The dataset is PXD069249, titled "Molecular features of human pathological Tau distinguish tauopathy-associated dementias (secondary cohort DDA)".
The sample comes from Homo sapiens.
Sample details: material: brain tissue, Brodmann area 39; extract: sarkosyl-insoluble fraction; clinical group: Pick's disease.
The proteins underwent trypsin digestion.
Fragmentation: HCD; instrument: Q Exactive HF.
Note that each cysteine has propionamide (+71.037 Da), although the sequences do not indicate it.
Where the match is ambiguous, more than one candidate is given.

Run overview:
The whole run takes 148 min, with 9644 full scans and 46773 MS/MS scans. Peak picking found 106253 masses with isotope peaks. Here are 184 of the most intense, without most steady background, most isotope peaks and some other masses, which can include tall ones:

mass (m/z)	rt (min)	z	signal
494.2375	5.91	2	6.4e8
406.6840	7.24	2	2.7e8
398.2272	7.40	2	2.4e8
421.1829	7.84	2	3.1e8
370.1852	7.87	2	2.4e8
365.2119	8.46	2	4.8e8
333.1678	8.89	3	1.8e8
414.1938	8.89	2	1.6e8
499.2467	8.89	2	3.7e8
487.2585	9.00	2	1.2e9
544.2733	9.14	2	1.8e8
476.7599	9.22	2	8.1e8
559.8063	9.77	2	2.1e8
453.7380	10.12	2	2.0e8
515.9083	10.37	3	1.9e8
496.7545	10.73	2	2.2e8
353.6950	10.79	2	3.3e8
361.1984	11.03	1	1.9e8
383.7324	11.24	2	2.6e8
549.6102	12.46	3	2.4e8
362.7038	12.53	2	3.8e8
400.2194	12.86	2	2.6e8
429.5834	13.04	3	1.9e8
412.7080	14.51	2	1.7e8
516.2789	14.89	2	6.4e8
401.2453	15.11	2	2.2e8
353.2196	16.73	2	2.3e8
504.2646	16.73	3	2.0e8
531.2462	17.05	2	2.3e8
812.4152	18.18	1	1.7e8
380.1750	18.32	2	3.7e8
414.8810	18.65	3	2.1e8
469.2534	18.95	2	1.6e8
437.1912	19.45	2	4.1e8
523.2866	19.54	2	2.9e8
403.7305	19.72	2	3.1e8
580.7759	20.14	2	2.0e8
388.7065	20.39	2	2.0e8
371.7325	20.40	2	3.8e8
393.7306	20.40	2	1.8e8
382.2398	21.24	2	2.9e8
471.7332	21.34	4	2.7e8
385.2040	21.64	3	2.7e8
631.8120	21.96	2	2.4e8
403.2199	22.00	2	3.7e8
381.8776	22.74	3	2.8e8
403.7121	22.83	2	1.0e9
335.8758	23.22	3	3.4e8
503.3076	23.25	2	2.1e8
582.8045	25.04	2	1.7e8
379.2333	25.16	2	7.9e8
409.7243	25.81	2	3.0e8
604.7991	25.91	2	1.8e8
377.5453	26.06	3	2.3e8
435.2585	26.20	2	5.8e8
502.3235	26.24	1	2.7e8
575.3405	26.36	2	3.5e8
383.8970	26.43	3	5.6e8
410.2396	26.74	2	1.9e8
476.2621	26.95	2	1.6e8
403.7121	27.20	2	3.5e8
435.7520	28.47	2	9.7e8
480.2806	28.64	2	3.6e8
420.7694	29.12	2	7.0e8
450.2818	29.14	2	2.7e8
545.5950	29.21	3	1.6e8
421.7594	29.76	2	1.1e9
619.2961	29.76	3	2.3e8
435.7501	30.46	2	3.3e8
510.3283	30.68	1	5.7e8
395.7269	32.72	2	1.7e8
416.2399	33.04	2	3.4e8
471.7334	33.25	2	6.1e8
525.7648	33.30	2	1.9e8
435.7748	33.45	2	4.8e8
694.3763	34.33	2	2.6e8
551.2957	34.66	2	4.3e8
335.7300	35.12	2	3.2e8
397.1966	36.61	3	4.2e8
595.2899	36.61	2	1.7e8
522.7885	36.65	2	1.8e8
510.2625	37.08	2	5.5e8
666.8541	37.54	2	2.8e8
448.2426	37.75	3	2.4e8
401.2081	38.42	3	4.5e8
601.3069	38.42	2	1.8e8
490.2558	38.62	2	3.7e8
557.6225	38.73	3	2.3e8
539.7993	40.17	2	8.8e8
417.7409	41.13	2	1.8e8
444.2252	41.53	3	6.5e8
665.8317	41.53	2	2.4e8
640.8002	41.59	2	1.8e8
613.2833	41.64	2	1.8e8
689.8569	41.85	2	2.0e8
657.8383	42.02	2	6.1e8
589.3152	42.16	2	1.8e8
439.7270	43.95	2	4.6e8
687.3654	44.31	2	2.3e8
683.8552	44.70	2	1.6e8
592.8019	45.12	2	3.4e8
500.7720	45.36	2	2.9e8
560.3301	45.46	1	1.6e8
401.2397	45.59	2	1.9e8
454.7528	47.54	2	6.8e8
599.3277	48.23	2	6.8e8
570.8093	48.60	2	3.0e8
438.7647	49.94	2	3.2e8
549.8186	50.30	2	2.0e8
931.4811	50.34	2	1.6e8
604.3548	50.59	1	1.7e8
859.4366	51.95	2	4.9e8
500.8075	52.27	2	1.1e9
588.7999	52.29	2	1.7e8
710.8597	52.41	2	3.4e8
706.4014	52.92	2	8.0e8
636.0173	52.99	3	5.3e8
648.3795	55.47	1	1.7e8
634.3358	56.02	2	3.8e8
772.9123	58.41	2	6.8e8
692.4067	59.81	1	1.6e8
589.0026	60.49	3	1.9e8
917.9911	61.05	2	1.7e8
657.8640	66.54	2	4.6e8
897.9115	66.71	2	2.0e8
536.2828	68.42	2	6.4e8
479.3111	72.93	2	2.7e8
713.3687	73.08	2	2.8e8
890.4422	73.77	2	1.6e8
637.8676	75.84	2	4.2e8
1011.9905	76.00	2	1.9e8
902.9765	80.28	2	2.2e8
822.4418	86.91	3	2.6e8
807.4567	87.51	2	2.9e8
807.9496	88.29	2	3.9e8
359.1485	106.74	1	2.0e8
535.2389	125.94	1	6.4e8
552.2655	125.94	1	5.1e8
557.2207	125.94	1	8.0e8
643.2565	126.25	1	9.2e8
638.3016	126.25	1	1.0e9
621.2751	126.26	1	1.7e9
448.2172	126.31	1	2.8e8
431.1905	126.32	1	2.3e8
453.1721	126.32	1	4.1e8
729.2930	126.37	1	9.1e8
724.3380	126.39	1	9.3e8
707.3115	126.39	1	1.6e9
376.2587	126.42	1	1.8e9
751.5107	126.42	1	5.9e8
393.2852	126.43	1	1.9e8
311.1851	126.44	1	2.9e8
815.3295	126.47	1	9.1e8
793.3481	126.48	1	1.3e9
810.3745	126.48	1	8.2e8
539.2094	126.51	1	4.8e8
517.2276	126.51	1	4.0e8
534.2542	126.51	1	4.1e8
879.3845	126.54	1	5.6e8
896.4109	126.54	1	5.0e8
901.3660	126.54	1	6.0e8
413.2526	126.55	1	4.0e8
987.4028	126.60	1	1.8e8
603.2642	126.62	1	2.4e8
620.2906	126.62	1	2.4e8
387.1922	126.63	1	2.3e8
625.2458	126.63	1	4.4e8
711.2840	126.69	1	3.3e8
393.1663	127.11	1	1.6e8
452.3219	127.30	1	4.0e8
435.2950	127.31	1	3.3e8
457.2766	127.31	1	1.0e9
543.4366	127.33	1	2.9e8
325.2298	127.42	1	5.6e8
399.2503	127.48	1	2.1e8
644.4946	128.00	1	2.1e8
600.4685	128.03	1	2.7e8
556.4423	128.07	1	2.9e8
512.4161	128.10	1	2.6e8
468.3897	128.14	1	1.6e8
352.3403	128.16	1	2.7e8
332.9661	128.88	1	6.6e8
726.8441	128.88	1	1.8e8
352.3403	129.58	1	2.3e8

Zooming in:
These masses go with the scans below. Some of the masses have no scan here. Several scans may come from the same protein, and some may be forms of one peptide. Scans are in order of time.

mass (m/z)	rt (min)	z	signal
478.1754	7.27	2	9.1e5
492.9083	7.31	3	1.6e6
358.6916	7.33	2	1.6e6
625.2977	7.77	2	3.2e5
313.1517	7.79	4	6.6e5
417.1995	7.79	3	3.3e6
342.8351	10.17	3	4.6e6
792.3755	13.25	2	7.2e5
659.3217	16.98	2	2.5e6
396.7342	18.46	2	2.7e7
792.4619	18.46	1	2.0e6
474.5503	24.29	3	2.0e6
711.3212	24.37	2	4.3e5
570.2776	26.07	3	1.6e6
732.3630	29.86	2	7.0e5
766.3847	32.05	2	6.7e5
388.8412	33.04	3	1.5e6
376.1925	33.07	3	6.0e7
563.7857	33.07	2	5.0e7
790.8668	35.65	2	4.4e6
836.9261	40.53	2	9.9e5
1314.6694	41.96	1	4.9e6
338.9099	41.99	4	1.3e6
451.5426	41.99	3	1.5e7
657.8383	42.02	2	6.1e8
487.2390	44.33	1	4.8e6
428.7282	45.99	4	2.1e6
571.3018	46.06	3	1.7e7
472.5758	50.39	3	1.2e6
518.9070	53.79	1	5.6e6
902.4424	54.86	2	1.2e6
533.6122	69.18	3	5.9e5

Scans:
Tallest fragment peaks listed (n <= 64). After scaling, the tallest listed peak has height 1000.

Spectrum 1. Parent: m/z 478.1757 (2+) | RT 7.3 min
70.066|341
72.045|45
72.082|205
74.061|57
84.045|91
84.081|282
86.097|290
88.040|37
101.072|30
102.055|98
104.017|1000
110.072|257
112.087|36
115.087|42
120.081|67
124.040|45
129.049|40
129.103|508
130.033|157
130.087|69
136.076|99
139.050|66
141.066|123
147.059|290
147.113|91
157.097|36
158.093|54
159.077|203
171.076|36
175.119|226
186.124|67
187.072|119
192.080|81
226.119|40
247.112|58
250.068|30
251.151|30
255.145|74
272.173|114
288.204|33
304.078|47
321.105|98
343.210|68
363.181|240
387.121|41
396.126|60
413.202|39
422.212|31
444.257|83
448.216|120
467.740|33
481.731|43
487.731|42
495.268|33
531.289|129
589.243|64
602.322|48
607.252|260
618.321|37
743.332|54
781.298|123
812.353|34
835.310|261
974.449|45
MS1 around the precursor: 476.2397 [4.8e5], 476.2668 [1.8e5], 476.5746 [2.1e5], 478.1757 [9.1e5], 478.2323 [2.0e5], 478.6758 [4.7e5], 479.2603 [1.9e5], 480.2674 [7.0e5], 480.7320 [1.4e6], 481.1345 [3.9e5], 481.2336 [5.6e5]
What each peak is: {"E-H2O immonium": 84.05, "D immonium": 88.04, "E immonium": 102.06, "R-NH3 immonium": 112.09, "a1": 147.06, "y1-NH3": 158.09, "y1": 175.12, "a2": 321.11, "y3": 363.18, "y5-H2O": 589.24, "y5": 607.25, "y6": 781.30}
Peptide: CCEDGMR (very likely)

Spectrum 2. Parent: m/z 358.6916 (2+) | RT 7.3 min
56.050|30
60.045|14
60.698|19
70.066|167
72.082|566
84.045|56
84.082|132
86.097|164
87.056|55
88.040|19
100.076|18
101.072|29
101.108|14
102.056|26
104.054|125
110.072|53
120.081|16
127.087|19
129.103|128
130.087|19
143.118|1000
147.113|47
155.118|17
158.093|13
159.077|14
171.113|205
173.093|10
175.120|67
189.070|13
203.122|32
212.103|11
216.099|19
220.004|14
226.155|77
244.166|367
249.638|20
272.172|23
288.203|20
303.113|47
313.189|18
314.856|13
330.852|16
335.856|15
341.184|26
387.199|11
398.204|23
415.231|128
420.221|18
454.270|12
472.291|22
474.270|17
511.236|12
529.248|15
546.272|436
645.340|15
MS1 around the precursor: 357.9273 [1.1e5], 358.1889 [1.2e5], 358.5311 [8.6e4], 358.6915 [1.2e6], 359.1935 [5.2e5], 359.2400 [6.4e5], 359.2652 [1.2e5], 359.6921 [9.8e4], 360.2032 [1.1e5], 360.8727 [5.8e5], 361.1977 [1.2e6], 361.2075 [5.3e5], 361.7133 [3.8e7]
What each peak is: {"P immonium": 70.07, "V immonium": 72.08, "K-NH3 immonium": 84.08, "N immonium": 87.06, "K immonium": 101.11, "M immonium": 104.05, "y1-H2O": 129.10, "y1-NH3": 130.09, "a2": 143.12, "y1": 147.11, "b2": 171.11, "internal MG": 189.07, "internal NP": 212.10, "y2-H2O": 226.16, "y2": 244.17, "internal MGN": 303.11, "y3-NH3": 341.18, "y4-NH3": 398.20, "y4": 415.23, "y5-NH3": 529.25, "y5": 546.27, "y6": 645.34}
Peptide: AVMGNPK (near certain)

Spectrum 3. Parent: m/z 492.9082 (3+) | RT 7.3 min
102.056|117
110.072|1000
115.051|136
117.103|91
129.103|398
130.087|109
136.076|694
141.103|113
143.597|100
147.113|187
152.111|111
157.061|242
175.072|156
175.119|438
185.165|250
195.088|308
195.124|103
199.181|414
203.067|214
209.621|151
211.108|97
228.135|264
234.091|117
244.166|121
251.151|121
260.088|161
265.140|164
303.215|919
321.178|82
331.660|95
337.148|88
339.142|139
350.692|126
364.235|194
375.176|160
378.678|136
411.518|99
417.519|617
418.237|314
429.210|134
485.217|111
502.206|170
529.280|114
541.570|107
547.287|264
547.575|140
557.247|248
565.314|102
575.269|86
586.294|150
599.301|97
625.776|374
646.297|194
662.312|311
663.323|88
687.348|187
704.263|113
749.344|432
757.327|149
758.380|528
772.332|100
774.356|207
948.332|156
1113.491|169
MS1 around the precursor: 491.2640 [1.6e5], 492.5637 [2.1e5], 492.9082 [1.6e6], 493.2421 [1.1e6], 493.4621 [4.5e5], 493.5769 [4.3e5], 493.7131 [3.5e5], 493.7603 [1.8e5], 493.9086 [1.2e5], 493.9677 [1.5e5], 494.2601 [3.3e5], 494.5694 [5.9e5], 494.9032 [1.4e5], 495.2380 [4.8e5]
What each peak is: {"E immonium": 102.06, "H immonium": 110.07, "Y immonium": 136.08, "y2-NH3++": 143.60, "y2++": 152.11, "internal SD-CO": 175.07, "y1": 175.12, "internal HG": 195.09, "a2": 199.18, "internal SD": 203.07, "internal IH": 251.15, "y4-H2O++": 265.14, "y2": 303.22, "y5++": 331.66, "internal HGSG": 339.14, "b3": 364.24, "y6++": 375.18, "y11+++": 417.52, "y8++": 485.22, "y4-H2O": 529.28, "y4": 547.29, "y10++": 557.25, "b6": 565.31, "y11++": 625.78, "y5": 662.31, "y6": 749.34, "y10": 1113.49}
Peptide: IIHGSGYSDEDKR (likely); or IIHGSGYSDEDRK (long shot)
The evidence is split between these peptides.

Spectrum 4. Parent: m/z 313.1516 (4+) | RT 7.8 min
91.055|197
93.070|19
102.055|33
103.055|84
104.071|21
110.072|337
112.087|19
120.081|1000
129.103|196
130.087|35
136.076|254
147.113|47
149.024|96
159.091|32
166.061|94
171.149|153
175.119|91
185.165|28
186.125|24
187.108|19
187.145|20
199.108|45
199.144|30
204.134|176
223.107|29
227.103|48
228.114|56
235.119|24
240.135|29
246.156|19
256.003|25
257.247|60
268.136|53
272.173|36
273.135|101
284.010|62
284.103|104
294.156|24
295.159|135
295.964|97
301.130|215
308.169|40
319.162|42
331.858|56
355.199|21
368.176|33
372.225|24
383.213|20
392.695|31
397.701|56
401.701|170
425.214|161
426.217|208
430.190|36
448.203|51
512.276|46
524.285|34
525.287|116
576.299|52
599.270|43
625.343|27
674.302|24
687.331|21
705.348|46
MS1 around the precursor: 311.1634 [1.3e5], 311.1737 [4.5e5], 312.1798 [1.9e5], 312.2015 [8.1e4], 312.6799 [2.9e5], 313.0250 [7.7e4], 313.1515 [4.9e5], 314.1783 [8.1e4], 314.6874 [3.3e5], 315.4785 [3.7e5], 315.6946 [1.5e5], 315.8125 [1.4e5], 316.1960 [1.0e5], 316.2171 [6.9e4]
What each peak is: {"E immonium": 102.06, "H immonium": 110.07, "F immonium": 120.08, "y1-H2O": 129.10, "y1-NH3": 130.09, "Y immonium": 136.08, "y1": 147.11, "y2-H2O": 186.13, "y2-NH3": 187.11, "internal PE-CO": 199.11, "y2": 204.13, "internal PE": 227.10, "internal HP": 235.12, "b6+++": 268.14, "internal YH-CO": 273.14, "internal YH": 301.13, "y3": 319.16, "internal PEK": 355.20, "y9+++": 368.18, "b6-H2O++": 392.70, "b6++": 401.70, "b3-H2O": 430.19, "b3": 448.20, "y5": 576.30, "internal PEKED": 599.27, "b5": 674.30, "y6-H2O": 687.33, "y6": 705.35}
Peptide: FYHPEKEDGK (near certain)

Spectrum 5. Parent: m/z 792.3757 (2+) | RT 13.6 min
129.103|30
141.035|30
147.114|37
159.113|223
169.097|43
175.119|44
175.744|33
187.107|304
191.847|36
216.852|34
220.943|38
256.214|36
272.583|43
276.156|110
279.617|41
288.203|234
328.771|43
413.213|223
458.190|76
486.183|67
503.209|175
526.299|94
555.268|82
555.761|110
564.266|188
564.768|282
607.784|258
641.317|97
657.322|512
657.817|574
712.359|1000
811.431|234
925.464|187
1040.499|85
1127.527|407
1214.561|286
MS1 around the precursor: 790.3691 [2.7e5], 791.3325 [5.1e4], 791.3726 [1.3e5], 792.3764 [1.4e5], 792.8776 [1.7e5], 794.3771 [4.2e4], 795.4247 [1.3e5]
What each peak is: {"y1-H2O": 129.10, "y1": 147.11, "y2": 276.16, "y3": 413.21, "y4": 526.30, "y9++": 564.27, "y5": 641.32, "y7": 925.46, "y8": 1040.50, "y9": 1127.53}
Peptide: HRYSDFHDLHEK (very likely)

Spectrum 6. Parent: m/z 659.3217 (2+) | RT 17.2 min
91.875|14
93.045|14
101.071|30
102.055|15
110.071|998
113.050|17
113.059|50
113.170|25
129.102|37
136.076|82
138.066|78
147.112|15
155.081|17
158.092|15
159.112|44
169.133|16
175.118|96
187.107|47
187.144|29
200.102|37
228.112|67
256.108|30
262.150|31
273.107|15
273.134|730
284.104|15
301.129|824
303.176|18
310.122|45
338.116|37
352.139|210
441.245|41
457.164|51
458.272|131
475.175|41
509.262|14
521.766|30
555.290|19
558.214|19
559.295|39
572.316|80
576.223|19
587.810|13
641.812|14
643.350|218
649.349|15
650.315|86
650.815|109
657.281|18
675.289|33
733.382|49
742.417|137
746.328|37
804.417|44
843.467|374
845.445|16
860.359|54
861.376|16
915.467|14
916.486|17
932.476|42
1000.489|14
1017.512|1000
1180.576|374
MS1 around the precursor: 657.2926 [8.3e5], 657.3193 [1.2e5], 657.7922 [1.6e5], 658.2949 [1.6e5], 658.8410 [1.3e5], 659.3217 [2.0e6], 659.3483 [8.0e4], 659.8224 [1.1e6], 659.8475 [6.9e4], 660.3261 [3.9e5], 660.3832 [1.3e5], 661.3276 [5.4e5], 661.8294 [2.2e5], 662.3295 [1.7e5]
What each peak is: {"H immonium": 110.07, "Y immonium": 136.08, "y1-NH3": 158.09, "internal VS-CO": 159.11, "y1": 175.12, "internal VS": 187.11, "y2": 262.15, "a2": 273.13, "b2": 301.13, "internal YC-CO": 310.12, "internal YC": 338.12, "y4-NH3": 441.25, "b3-H2O": 457.16, "y4": 458.27, "b3": 475.18, "y9++": 509.26, "y5-NH3": 555.29, "b4-H2O": 558.21, "y5": 572.32, "b4": 576.22, "y6": 643.35, "precursor-H2O++": 650.32, "precursor-H2O++ isotope": 650.82, "b5-H2O": 657.28, "b5": 675.29, "y7": 742.42, "b6": 746.33, "y8": 843.47, "y9-NH3": 1000.49, "y9": 1017.51, "y10": 1180.58}
Peptide: HYCTVANPVSR (near certain)

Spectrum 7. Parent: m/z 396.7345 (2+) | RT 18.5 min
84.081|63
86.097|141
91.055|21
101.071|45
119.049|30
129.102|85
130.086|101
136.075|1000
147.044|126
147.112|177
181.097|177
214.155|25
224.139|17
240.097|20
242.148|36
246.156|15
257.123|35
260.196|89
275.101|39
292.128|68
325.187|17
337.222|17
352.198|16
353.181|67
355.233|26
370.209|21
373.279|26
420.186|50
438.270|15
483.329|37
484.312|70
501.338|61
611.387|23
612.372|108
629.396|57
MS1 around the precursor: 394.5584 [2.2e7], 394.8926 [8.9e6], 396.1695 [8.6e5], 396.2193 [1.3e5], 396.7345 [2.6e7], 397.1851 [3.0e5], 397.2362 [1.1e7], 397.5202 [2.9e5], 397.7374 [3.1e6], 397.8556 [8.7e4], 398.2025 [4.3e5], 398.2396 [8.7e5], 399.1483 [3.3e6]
What each peak is: {"K-NH3 immonium": 84.08, "L/I immonium": 86.10, "Q immonium": 101.07, "y1-H2O": 129.10, "y1-NH3": 130.09, "y1": 147.11, "y2": 260.20, "b3": 292.13, "internal QLI": 355.23, "y3": 373.28, "b4": 420.19, "y4-H2O": 483.33, "y4-NH3": 484.31, "y4": 501.34}
Peptide: FGSQLIK (near certain)

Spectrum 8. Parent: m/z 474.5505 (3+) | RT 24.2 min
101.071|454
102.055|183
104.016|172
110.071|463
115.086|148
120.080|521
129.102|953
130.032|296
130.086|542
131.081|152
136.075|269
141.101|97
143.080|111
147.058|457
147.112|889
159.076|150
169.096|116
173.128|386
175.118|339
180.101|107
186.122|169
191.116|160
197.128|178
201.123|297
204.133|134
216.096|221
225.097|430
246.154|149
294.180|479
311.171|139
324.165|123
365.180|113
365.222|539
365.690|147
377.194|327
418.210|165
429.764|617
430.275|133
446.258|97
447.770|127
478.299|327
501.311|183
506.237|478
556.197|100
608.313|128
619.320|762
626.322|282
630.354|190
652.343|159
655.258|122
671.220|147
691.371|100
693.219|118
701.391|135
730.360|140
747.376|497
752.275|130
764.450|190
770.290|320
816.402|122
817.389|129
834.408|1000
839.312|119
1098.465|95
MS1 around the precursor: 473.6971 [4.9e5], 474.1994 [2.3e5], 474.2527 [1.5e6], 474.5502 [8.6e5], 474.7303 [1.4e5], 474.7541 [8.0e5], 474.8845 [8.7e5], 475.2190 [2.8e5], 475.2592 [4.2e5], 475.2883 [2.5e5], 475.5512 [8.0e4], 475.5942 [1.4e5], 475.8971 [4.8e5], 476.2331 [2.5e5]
What each peak is: {"E immonium": 102.06, "H immonium": 110.07, "F immonium": 120.08, "y1-H2O": 129.10, "y1-NH3": 130.09, "y1": 147.11, "b2-H2O": 169.10, "y2": 294.18, "b3": 324.17, "y4": 478.30, "y5": 652.34, "b6": 655.26, "b7-H2O": 752.28, "b7": 770.29, "y9": 1098.47}
Peptide: VSHSEDDCLAFK (near certain)
Likely also present: ISQLEMAR (2+), giving y1 175.12, b2 201.12, y2 246.15, y3 377.19, y4 506.24, y5 619.32, y6 747.38, y7 834.41

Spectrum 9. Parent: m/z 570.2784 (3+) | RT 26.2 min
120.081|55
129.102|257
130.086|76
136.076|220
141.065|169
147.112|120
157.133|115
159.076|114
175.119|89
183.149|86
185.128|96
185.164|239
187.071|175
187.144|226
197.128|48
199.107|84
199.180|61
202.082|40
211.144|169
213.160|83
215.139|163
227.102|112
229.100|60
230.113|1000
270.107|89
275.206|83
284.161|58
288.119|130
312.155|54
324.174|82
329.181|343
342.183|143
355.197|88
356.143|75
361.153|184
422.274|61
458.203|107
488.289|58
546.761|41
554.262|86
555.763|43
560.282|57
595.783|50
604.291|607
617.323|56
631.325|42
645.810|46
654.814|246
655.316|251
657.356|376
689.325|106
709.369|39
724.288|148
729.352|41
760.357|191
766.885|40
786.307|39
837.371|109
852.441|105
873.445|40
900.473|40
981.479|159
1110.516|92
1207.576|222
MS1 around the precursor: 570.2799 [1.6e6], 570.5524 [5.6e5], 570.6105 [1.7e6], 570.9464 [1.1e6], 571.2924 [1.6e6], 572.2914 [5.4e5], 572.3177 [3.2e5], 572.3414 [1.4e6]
What each peak is: {"F immonium": 120.08, "y1-H2O": 129.10, "y1-NH3": 130.09, "y1": 147.11, "a2": 159.08, "b2": 187.07, "b3-H2O": 270.11, "y2": 275.21, "b3": 288.12, "internal PEE": 356.14, "y3": 422.27, "y8-H2O++": 546.76, "y8++": 555.76, "y9-NH3++": 595.78, "y9++": 604.29, "y10-H2O++": 645.81, "y10++": 654.81, "y10++ isotope": 655.32, "internal PEECQQ": 786.31, "y6": 852.44, "y7": 981.48, "y8": 1110.52, "y9": 1207.58}
Peptide: ADTLTPEECQQFKK (near certain)

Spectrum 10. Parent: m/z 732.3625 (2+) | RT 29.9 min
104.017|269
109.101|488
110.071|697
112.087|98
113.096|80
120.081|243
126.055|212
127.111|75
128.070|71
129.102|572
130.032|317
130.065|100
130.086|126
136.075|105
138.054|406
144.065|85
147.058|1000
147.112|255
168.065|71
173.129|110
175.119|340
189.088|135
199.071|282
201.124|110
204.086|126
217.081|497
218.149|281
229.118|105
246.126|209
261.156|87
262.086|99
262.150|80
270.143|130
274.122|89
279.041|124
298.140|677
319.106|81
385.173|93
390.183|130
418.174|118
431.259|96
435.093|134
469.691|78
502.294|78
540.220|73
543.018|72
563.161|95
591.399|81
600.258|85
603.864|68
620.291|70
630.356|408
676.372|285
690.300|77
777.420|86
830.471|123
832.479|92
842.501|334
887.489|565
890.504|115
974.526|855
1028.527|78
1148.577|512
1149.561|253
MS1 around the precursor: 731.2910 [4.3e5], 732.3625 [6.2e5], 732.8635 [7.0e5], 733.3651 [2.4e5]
What each peak is: {"y1-H2O": 129.10, "y1-NH3": 130.09, "y1": 147.11, "a2": 189.09, "b2-H2O": 199.07, "y2-NH3": 201.12, "b2": 217.08, "y2": 218.15, "b3-H2O": 298.14, "internal CSG": 319.11, "internal VCSG": 418.17, "y4": 431.26, "y5": 502.29, "y7": 630.36, "y9": 830.47, "y10": 887.49, "y11": 974.53, "y12": 1148.58}
Peptide: DTVCSGVTGAANVAK (near certain)

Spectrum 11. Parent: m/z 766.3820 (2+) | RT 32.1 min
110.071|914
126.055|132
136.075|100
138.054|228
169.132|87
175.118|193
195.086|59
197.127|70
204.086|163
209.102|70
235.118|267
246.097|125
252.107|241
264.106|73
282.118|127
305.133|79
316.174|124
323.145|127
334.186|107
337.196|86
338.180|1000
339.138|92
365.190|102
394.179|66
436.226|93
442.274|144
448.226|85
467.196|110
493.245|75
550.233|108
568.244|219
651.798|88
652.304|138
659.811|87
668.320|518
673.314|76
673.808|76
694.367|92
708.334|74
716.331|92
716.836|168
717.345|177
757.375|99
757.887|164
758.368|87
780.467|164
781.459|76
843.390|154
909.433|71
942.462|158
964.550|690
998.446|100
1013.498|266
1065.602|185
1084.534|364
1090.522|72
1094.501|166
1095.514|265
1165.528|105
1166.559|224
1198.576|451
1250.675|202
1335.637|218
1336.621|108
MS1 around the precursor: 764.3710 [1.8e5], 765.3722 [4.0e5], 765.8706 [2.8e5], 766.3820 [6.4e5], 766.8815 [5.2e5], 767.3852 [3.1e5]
What each peak is: {"H immonium": 110.07, "Y immonium": 136.08, "a2": 169.13, "y1": 175.12, "b2": 197.13, "internal PH": 235.12, "internal HN": 252.11, "b3-H2O": 316.17, "internal HNA": 323.15, "b3": 334.19, "y2": 338.18, "internal HNAA": 394.18, "b4": 448.23, "y11-NH3++": 659.81, "y11++": 668.32, "y12-NH3++": 708.33, "precursor-H2O++": 757.38, "y6": 843.39, "y7": 942.46, "y8": 1013.50, "y9": 1084.53, "y10": 1198.58, "y11": 1335.64}
Peptide: VPHNAAVQVYDYR (very likely)
Likely also present: GSHGQTPSPGALPLGR (2+), giving b3 282.12, b4 339.14, y4 442.27, b5 467.20, b6 568.24, y8 780.47, y10 964.55, y11 1065.60, b12 1090.52, y13 1250.68

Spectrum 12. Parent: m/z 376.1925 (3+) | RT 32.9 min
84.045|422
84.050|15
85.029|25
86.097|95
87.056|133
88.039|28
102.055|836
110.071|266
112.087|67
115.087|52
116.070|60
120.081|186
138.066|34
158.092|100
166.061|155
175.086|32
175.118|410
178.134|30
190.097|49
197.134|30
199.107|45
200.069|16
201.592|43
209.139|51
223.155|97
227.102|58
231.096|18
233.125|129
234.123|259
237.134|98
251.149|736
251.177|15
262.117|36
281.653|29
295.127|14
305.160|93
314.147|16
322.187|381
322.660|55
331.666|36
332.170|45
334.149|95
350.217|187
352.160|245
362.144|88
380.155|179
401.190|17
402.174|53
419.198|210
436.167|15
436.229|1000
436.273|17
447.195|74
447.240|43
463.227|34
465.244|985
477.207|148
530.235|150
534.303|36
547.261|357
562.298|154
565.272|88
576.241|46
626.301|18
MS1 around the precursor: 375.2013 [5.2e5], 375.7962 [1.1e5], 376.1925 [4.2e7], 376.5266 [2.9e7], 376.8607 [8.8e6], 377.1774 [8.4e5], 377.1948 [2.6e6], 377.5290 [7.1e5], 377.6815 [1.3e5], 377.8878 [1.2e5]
What each peak is: {"E-H2O immonium": 84.05, "L/I immonium": 86.10, "N immonium": 87.06, "D immonium": 88.04, "E immonium": 102.06, "H immonium": 110.07, "R-NH3 immonium": 112.09, "F immonium": 120.08, "y1-NH3": 158.09, "y1": 175.12, "internal PE-CO": 199.11, "internal HV-CO": 209.14, "a2": 223.16, "internal PE": 227.10, "b4++": 233.13, "internal NF-CO": 234.12, "internal HV": 237.13, "b2": 251.15, "internal NF": 262.12, "b5++": 281.65, "y2-NH3": 305.16, "y2": 322.19, "y5-H2O++": 322.66, "y5++": 331.67, "b3": 350.22, "internal HVD": 352.16, "y3-NH3": 419.20, "y3": 436.23, "b4": 465.24, "a5": 534.30, "y4-H2O": 547.26, "b5": 562.30, "y4": 565.27}
Peptide: LHVDPENFR (near certain)

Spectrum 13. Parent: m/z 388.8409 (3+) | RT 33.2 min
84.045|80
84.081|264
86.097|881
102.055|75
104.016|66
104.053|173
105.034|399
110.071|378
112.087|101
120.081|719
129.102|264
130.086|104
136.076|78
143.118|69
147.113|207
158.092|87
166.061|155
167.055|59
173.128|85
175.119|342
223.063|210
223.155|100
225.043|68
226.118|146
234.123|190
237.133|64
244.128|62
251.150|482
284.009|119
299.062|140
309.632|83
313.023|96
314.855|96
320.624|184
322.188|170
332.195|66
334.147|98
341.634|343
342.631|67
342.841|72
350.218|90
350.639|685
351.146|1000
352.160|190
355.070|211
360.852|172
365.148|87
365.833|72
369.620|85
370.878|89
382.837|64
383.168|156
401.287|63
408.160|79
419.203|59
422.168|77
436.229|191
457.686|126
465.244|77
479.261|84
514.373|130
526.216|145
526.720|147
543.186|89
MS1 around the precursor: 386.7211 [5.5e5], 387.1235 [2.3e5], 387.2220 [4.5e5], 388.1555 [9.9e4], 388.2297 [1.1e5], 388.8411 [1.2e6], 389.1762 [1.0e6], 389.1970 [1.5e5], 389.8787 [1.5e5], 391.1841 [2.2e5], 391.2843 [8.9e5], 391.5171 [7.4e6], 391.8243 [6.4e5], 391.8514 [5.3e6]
Relative to scan 12, this peptide measures about 37.95 Da heavier. The peaks in common include scan 12's b2, b3, b4, y1, y2 and y3. Moved by the same mass, divided by the ion's charge: scan 12's y5++ to 350.64.
What each peak is: {"L/I immonium": 86.10, "H immonium": 110.07, "R-NH3 immonium": 112.09, "F immonium": 120.08, "y1-NH3": 158.09, "y1": 175.12, "a2": 223.16, "internal HV": 237.13, "b2": 251.15, "y2": 322.19, "y5-H2O++": 341.63, "b3": 350.22, "y5++": 350.64, "y8+++": 351.15, "internal HVD": 352.16, "b6++": 365.15, "precursor-H2O+++": 382.84, "precursor-NH3+++": 383.17, "y3-NH3": 419.20, "b7++": 422.17, "y3": 436.23, "y7++": 457.69, "b4": 465.24, "y8++": 526.22, "y8++ isotope": 526.72}
Peptide: LHVDPENFR with a calcium ion in place of two protons (+37.947 Da); the site is not settled (very likely)

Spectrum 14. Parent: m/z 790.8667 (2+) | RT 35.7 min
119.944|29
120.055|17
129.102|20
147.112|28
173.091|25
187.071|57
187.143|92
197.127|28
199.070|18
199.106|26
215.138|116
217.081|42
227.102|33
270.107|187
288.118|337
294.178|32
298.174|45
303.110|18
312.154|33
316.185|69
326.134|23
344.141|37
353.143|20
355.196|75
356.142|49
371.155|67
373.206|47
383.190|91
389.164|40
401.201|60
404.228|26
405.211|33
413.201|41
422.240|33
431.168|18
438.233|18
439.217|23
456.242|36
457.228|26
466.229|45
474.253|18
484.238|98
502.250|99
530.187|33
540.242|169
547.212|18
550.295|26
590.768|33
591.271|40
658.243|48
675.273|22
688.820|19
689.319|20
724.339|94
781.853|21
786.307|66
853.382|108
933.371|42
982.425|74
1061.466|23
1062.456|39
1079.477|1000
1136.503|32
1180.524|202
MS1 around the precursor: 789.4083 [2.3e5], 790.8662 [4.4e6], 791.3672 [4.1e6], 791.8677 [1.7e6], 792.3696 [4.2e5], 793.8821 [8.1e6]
Compared with scan 9, this peptide measures about 128.09 Da lighter. Recurring here: that scan's b2, b3 and y1. Shifted by that mass: scan 9's y3 to 294.18 (y2 here), y6 to 724.34 (y5 here), y7 to 853.38 (y6 here), y8 to 982.43 (y7 here), y9 to 1079.48 (y8 here).
What each peak is: {"y1-H2O": 129.10, "y1": 147.11, "b2": 187.07, "internal TL-CO": 187.14, "internal TL-H2O": 197.13, "internal DT-H2O": 199.07, "internal TP": 199.11, "internal TL": 215.14, "internal DT": 217.08, "internal PE": 227.10, "b3-H2O": 270.11, "b3": 288.12, "y2": 294.18, "internal TLT-H2O": 298.17, "internal CQ": 303.11, "internal TLT": 316.19, "internal PEE": 356.14, "a4": 373.21, "b4-H2O": 383.19, "b4": 401.20, "y3-H2O": 404.23, "y3-NH3": 405.21, "y3": 422.24, "internal CQQ": 431.17, "a5": 474.25, "b5-H2O": 484.24, "b5": 502.25, "internal PEEC": 530.19, "y8++": 540.24, "y4": 550.30, "y9++": 590.77, "y9++ isotope": 591.27, "internal PEECQ": 658.24, "y11-H2O++": 688.82, "y11-NH3++": 689.32, "y5": 724.34, "precursor-H2O++": 781.85, "internal PEECQQ": 786.31, "y6": 853.38, "y7": 982.43, "y8-H2O": 1061.47, "y8-NH3": 1062.46, "y8": 1079.48, "y9": 1180.52}
Peptide: ADTLTPEECQQFK (near certain)

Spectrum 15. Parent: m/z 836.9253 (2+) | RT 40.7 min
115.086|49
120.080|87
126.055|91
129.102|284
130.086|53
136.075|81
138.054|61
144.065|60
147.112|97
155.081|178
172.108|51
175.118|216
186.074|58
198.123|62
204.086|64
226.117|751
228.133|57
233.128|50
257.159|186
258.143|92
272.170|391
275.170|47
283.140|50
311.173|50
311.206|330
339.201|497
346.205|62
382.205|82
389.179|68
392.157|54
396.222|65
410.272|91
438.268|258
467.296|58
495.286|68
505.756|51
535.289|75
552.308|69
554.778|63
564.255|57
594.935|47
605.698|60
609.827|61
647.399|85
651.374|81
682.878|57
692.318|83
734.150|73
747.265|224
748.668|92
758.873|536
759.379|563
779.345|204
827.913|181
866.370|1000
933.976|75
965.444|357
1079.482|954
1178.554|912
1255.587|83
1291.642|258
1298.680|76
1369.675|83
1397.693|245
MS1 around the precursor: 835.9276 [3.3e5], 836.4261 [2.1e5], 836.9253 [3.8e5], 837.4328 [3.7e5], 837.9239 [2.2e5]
What each peak is: {"a2": 129.10, "internal PG": 155.08, "y1": 175.12, "internal PGA": 226.12, "b4": 311.17, "internal PGAI": 339.20, "b5": 382.21, "internal PGAIV": 438.27, "a6": 467.30, "b6": 495.29, "internal PGAIVN": 552.31, "y4": 564.26, "y5": 692.32, "y14++": 758.87, "y14++ isotope": 759.38, "y6": 779.35, "precursor-H2O++": 827.91, "y7": 866.37, "y8": 965.44, "y9": 1079.48, "y10": 1178.55, "y11": 1291.64}
Peptide: GVPGAIVNVSSQCSQR (near certain)

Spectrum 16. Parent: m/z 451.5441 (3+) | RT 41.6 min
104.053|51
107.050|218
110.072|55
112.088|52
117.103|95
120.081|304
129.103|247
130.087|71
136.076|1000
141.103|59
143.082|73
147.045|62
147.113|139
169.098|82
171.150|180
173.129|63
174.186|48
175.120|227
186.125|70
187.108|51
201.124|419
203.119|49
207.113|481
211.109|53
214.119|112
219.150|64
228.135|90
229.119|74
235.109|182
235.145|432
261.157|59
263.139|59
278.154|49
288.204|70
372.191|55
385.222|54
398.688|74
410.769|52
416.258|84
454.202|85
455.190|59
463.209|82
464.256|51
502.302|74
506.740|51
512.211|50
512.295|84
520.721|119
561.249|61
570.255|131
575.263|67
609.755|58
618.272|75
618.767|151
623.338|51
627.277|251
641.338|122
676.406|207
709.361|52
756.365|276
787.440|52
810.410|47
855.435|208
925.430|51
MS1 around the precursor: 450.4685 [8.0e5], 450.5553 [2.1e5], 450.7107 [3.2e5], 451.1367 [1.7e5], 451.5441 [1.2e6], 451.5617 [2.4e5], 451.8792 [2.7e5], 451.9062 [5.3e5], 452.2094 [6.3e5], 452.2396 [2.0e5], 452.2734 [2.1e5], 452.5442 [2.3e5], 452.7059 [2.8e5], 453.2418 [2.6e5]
What each peak is: {"R-NH3 immonium": 112.09, "y1": 175.12, "a2": 186.13, "b2": 214.12, "y8++": 398.69, "y4": 416.26, "y9-H2O++": 454.20, "y9++": 463.21, "y10-NH3++": 512.21, "y10++": 520.72, "y11-H2O++": 561.25, "y11++": 570.26, "y12-H2O++": 618.27, "y12-NH3++": 618.77, "y12++": 627.28}
Peptide: VNVDEVGGEALGR plus a potassium ion in place of a proton (+37.956 Da), site not determined (very likely)

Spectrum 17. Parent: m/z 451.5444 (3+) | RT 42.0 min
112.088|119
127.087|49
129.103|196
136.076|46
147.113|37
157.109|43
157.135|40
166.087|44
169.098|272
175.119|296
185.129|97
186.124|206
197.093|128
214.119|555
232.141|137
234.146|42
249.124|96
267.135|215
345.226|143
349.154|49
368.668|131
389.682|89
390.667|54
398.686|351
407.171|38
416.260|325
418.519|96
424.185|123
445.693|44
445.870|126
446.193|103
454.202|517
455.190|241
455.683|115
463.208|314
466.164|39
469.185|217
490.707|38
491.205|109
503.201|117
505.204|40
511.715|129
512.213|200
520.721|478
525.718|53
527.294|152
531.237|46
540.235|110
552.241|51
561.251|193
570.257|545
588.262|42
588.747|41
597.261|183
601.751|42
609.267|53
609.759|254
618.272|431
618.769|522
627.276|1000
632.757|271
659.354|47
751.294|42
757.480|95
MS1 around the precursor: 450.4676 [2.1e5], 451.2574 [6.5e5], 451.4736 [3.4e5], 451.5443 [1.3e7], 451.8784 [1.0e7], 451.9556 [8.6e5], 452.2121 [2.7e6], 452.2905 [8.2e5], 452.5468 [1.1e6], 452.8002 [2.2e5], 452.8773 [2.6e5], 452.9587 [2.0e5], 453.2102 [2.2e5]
The same precursor as scan 16 and at about the same time. A modification may sit on another residue here, which would move the fragments between the two sites. The peaks in common include scan 16's b2, y1, y4, y9++, y10++, y11++ and y12++.
What each peak is: {"R-NH3 immonium": 112.09, "y1-H2O": 157.11, "internal AL-CO": 157.14, "y1": 175.12, "internal AL": 185.13, "a2": 186.12, "b2-NH3": 197.09, "b2": 214.12, "y2": 232.14, "y3": 345.23, "y4": 416.26, "y12+++": 418.52, "precursor-NH3+++": 445.87, "y9-H2O++": 454.20, "y9++": 463.21, "y10-H2O++": 511.72, "y10-NH3++": 512.21, "y10++": 520.72, "y5-H2O": 527.29, "y11-H2O++": 561.25, "y11++": 570.26, "y12-H2O++": 618.27, "y12-NH3++": 618.77, "y12++": 627.28, "y7": 659.35, "b7": 751.29}
Peptide: VNVDEVGGEALGR + a potassium ion in place of a proton (+37.956 Da) (site open) (very likely)

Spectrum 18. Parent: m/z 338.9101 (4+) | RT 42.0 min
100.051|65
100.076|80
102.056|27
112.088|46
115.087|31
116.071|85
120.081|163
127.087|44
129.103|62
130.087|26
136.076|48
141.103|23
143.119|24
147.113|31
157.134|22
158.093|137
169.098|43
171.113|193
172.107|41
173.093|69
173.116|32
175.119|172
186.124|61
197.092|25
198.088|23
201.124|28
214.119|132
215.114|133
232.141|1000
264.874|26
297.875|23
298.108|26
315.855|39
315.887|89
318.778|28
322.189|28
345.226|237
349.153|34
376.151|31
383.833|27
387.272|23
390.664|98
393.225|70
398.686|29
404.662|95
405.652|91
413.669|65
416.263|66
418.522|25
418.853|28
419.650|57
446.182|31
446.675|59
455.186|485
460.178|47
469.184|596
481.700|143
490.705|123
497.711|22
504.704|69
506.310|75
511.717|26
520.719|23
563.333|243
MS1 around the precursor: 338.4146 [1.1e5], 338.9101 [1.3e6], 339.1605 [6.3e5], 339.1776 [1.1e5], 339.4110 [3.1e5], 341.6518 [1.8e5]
Same neutral mass and time as scan 17, whose b2, y2, y3, y4, y10++ and y12+++ recur. So this is probably the same peptide, though this scan can't settle it alone.
What each peak is: none made
Peptide: unknown

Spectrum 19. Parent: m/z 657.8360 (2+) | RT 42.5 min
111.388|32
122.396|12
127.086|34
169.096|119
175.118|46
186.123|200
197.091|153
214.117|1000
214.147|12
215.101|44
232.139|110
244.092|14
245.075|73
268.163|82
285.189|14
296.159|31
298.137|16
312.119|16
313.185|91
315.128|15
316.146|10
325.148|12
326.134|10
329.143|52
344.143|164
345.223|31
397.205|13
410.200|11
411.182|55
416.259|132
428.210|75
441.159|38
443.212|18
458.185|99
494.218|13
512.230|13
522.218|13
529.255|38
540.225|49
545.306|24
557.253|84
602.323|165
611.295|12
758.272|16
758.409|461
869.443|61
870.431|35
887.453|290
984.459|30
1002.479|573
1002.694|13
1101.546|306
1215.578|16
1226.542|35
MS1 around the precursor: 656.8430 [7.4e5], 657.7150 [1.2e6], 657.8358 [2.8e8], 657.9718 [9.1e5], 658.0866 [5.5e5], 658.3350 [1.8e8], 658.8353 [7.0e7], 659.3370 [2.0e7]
Compared with scan 16, this peptide measures about 37.95 Da lighter. Recurring here: that scan's b2, y1 and y4.
What each peak is: {"y1": 175.12, "a2": 186.12, "b2-NH3": 197.09, "b2": 214.12, "internal VD": 215.10, "y2": 232.14, "internal GGE": 244.09, "internal DE": 245.08, "a3": 285.19, "b3-NH3": 296.16, "b3": 313.19, "internal GGEA": 315.13, "internal VDE-H2O": 326.13, "internal NVD": 329.14, "internal VDE": 344.14, "y3": 345.22, "b4-H2O": 410.20, "b4-NH3": 411.18, "y4": 416.26, "b4": 428.21, "internal VDEV": 443.21, "internal NVDE": 458.19, "a5": 529.26, "b5-NH3": 540.23, "y5": 545.31, "b5": 557.25, "y6": 602.32, "y8": 758.41, "y9-H2O": 869.44, "y9-NH3": 870.43, "y9": 887.45, "y10-H2O": 984.46, "y10": 1002.48, "y11": 1101.55, "y12": 1215.58}
Peptide: VNVDEVGGEALGR (near certain)

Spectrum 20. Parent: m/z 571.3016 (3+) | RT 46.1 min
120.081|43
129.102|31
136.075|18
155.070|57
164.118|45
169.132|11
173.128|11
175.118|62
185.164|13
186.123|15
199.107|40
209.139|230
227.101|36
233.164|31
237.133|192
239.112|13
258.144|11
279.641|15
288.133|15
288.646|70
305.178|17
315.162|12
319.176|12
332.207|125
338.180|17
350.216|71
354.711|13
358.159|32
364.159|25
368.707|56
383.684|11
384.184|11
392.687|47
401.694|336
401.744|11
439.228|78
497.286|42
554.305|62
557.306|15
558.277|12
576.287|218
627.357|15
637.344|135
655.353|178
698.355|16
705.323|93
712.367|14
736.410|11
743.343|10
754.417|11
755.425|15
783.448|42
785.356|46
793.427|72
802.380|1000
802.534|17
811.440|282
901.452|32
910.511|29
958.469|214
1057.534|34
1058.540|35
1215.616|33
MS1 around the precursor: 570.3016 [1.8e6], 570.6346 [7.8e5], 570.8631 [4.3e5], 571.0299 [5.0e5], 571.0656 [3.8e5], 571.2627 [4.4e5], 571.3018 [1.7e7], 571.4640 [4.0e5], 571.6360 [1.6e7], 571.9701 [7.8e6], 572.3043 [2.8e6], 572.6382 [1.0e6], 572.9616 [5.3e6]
What each peak is: {"F immonium": 120.08, "Y immonium": 136.08, "y1": 175.12, "internal PE-CO": 199.11, "a2": 209.14, "internal PE": 227.10, "b2": 237.13, "internal HT": 239.11, "internal GTV": 258.14, "y4-H2O++": 279.64, "y4++": 288.65, "internal GTVG": 315.16, "b6-H2O++": 319.18, "b3-H2O": 332.21, "y2": 338.18, "b3": 350.22, "internal PEH": 364.16, "b7-H2O++": 368.71, "y6-H2O++": 392.69, "y6++": 401.69, "y3": 439.23, "b4": 497.29, "b5": 554.31, "y4-H2O": 558.28, "y4": 576.29, "a6": 627.36, "b6": 655.35, "y5": 705.32, "b7-H2O": 736.41, "b7": 754.42, "a8": 783.45, "y6-NH3": 785.36, "b8-H2O": 793.43, "y6": 802.38, "b8": 811.44, "y7": 901.45, "b9": 910.51, "y8": 958.47, "y9": 1057.53, "y9 isotope": 1058.54, "y11": 1215.62}
Peptide: HVLFGTVGVPEHTYR (near certain)

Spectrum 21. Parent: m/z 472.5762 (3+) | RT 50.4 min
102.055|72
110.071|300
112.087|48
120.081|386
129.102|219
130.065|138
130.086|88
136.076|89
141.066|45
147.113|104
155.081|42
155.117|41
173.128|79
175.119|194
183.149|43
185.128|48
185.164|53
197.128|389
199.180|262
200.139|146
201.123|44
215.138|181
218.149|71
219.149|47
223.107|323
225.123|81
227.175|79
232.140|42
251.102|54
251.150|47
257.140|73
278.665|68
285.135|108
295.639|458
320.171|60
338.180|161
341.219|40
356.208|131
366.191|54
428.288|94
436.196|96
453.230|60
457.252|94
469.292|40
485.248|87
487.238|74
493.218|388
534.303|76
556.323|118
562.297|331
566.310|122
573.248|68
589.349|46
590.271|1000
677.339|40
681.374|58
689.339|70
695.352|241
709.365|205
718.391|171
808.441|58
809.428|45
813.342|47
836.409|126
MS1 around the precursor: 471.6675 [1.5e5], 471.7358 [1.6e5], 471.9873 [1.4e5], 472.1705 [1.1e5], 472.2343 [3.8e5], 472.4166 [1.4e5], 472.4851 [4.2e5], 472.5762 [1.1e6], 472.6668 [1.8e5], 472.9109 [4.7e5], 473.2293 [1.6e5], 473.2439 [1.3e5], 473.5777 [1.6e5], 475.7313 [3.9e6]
What each peak is: {"a1": 102.06, "H immonium": 110.07, "R-NH3 immonium": 112.09, "F immonium": 120.08, "internal PG": 155.08, "internal LS-CO": 173.13, "y1": 175.12, "internal VP": 197.13, "internal LS": 201.12, "a2": 215.14, "b2-H2O": 225.12, "internal IH": 251.15, "internal HF-CO": 257.14, "internal HF": 285.14, "y5++": 295.64, "internal SIH-H2O": 320.17, "internal SIH": 338.18, "y3": 436.20, "internal SIHF": 485.25, "y8++": 487.24, "y4": 493.22, "b5-H2O": 562.30, "y5-NH3": 573.25, "y5": 590.27, "y6": 689.34, "b6-H2O": 709.37, "b7-H2O": 808.44, "y7": 836.41}
Peptide: ELSIHFVPGSCR (near certain)

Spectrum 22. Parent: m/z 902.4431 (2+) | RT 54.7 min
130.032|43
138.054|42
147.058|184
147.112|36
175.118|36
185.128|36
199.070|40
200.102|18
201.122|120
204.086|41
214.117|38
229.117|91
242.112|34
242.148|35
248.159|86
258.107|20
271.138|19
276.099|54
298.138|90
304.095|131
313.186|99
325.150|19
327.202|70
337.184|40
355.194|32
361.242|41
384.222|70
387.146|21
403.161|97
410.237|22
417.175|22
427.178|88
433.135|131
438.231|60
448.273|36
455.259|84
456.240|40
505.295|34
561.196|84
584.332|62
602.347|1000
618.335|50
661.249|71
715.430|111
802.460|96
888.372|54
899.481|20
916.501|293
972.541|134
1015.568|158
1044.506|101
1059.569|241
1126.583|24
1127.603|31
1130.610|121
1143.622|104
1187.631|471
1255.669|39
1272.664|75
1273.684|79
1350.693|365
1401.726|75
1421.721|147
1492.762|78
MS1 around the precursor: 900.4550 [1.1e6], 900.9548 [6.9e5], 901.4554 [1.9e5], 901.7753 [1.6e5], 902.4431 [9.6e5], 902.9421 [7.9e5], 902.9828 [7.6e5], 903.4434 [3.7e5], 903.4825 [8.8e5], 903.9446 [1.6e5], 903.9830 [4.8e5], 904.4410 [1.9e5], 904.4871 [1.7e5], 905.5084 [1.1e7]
What each peak is: {"y1": 147.11, "a2": 201.12, "internal VN": 214.12, "b2": 229.12, "internal PGS": 242.11, "y2": 248.16, "internal EQ": 258.11, "internal CE-CO": 276.10, "internal CE": 304.10, "internal SLPG": 355.19, "y3": 361.24, "internal EEQ": 387.15, "b3": 403.16, "internal ICE": 417.18, "internal CEE": 433.14, "y4": 448.27, "internal PGSIT": 456.24, "y5": 505.30, "internal CEEQ": 561.20, "y6-H2O": 584.33, "y6": 602.35, "b5": 661.25, "y7": 715.43, "y8": 802.46, "b7": 888.37, "y9-NH3": 899.48, "y9": 916.50, "y10": 1015.57, "y11": 1143.62, "y12": 1272.66, "y13": 1401.73}
Peptide: DICEEQVNSLPGSITK (near certain)
Likely also present: ALQAAYGASAPSVTSAALR (2+), giving y1 175.12, b2 185.13, b3 313.19, b4 384.22, b5 455.26, y10 972.54, y11 1059.57, y12 1130.61, y13 1187.63, y14 1350.69, y15 1421.72, y16 1492.76

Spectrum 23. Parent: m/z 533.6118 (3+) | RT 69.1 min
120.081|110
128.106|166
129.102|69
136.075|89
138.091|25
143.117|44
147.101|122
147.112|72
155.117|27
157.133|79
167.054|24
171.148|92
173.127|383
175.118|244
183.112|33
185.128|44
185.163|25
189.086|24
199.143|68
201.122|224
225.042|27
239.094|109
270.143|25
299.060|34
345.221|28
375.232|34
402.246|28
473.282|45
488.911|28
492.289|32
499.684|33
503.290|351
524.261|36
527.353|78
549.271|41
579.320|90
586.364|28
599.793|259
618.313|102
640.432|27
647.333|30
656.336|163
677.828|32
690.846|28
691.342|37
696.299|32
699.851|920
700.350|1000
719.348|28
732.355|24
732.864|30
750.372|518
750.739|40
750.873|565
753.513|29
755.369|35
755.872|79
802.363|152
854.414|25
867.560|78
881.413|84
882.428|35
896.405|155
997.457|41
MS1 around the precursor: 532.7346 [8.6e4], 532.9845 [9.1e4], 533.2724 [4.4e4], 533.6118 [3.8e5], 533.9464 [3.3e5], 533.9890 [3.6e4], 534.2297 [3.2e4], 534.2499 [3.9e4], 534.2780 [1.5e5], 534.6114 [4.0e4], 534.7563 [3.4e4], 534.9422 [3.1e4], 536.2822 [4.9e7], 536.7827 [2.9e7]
What each peak is: none made
Peptide: no reliable match

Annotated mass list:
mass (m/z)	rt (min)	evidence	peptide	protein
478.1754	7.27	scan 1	CCEDGMR	C3
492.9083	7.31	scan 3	IIHGSGYSDEDKR (uncertain)	GNAQ, if the peptide is right
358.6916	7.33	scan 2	AVMGNPK	HBB (or a close relative)
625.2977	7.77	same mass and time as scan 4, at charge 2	FYHPEKEDGK	C3
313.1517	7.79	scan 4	FYHPEKEDGK	C3
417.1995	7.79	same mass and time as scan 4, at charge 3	FYHPEKEDGK	C3
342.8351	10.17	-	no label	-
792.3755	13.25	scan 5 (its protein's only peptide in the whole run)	HRYSDFHDLHEK	NISCH (rests on one peptide)
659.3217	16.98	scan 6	HYCTVANPVSR	MVP
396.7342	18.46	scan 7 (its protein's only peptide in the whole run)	FGSQLIK	AASDH (rests on one peptide)
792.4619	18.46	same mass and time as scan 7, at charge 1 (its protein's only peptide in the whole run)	FGSQLIK	AASDH (rests on one peptide)
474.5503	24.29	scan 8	VSHSEDDCLAFK	C3
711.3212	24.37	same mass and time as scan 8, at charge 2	VSHSEDDCLAFK	C3
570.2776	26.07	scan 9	ADTLTPEECQQFKK	SEPTIN7
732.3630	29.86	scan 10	DTVCSGVTGAANVAK	PLIN4
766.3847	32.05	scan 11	VPHNAAVQVYDYR	MVP
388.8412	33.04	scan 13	LHVDPENFR with a calcium ion in place of two protons (+37.947 Da) (unlocalised)	HBB (or a close relative)
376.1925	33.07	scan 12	LHVDPENFR	HBB (or a close relative)
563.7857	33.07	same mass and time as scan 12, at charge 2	LHVDPENFR	HBB (or a close relative)
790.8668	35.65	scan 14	ADTLTPEECQQFK	SEPTIN7
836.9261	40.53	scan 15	GVPGAIVNVSSQCSQR	DCXR
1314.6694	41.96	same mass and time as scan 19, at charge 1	VNVDEVGGEALGR	HBB (or a close relative)
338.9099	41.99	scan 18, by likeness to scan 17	VNVDEVGGEALGR plus a potassium ion in place of a proton (+37.956 Da), site not determined	HBB (or a close relative)
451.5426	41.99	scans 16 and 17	VNVDEVGGEALGR + a potassium ion in place of a proton (+37.956 Da) (site open)	HBB (or a close relative)
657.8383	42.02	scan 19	VNVDEVGGEALGR	HBB (or a close relative)
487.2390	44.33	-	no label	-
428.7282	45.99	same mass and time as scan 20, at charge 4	HVLFGTVGVPEHTYR	THY1
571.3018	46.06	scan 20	HVLFGTVGVPEHTYR	THY1
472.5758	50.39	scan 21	ELSIHFVPGSCR	MAT2B
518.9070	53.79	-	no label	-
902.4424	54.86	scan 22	DICEEQVNSLPGSITK	C3
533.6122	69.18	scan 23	no label	-

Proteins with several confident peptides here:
- Scans 1, 4, 8 and 22: 4 peptides of Complement C3 (C3, P01024). These scans cover residues 693-699, 1156-1171, 1451-1462 and 1492-1501 of its 1663 residues.
- Scans 2, 12, 13, 16, 17 and 19: 3 peptides of Hemoglobin subunit beta (HBB, P68871). These scans cover residues 19-31, 54-60 and 97-105 of its 147 residues. 2 of the peptides could also come from a close relative.
- Scans 6 and 11: 2 peptides of Major vault protein (MVP, Q14764). These scans cover residues 57-67 and 462-474 of its 893 residues.
- Scans 9 and 14: 2 peptides of Septin-7 (SEPTIN7, Q16181). These scans cover residues 196-209 of its 437 residues.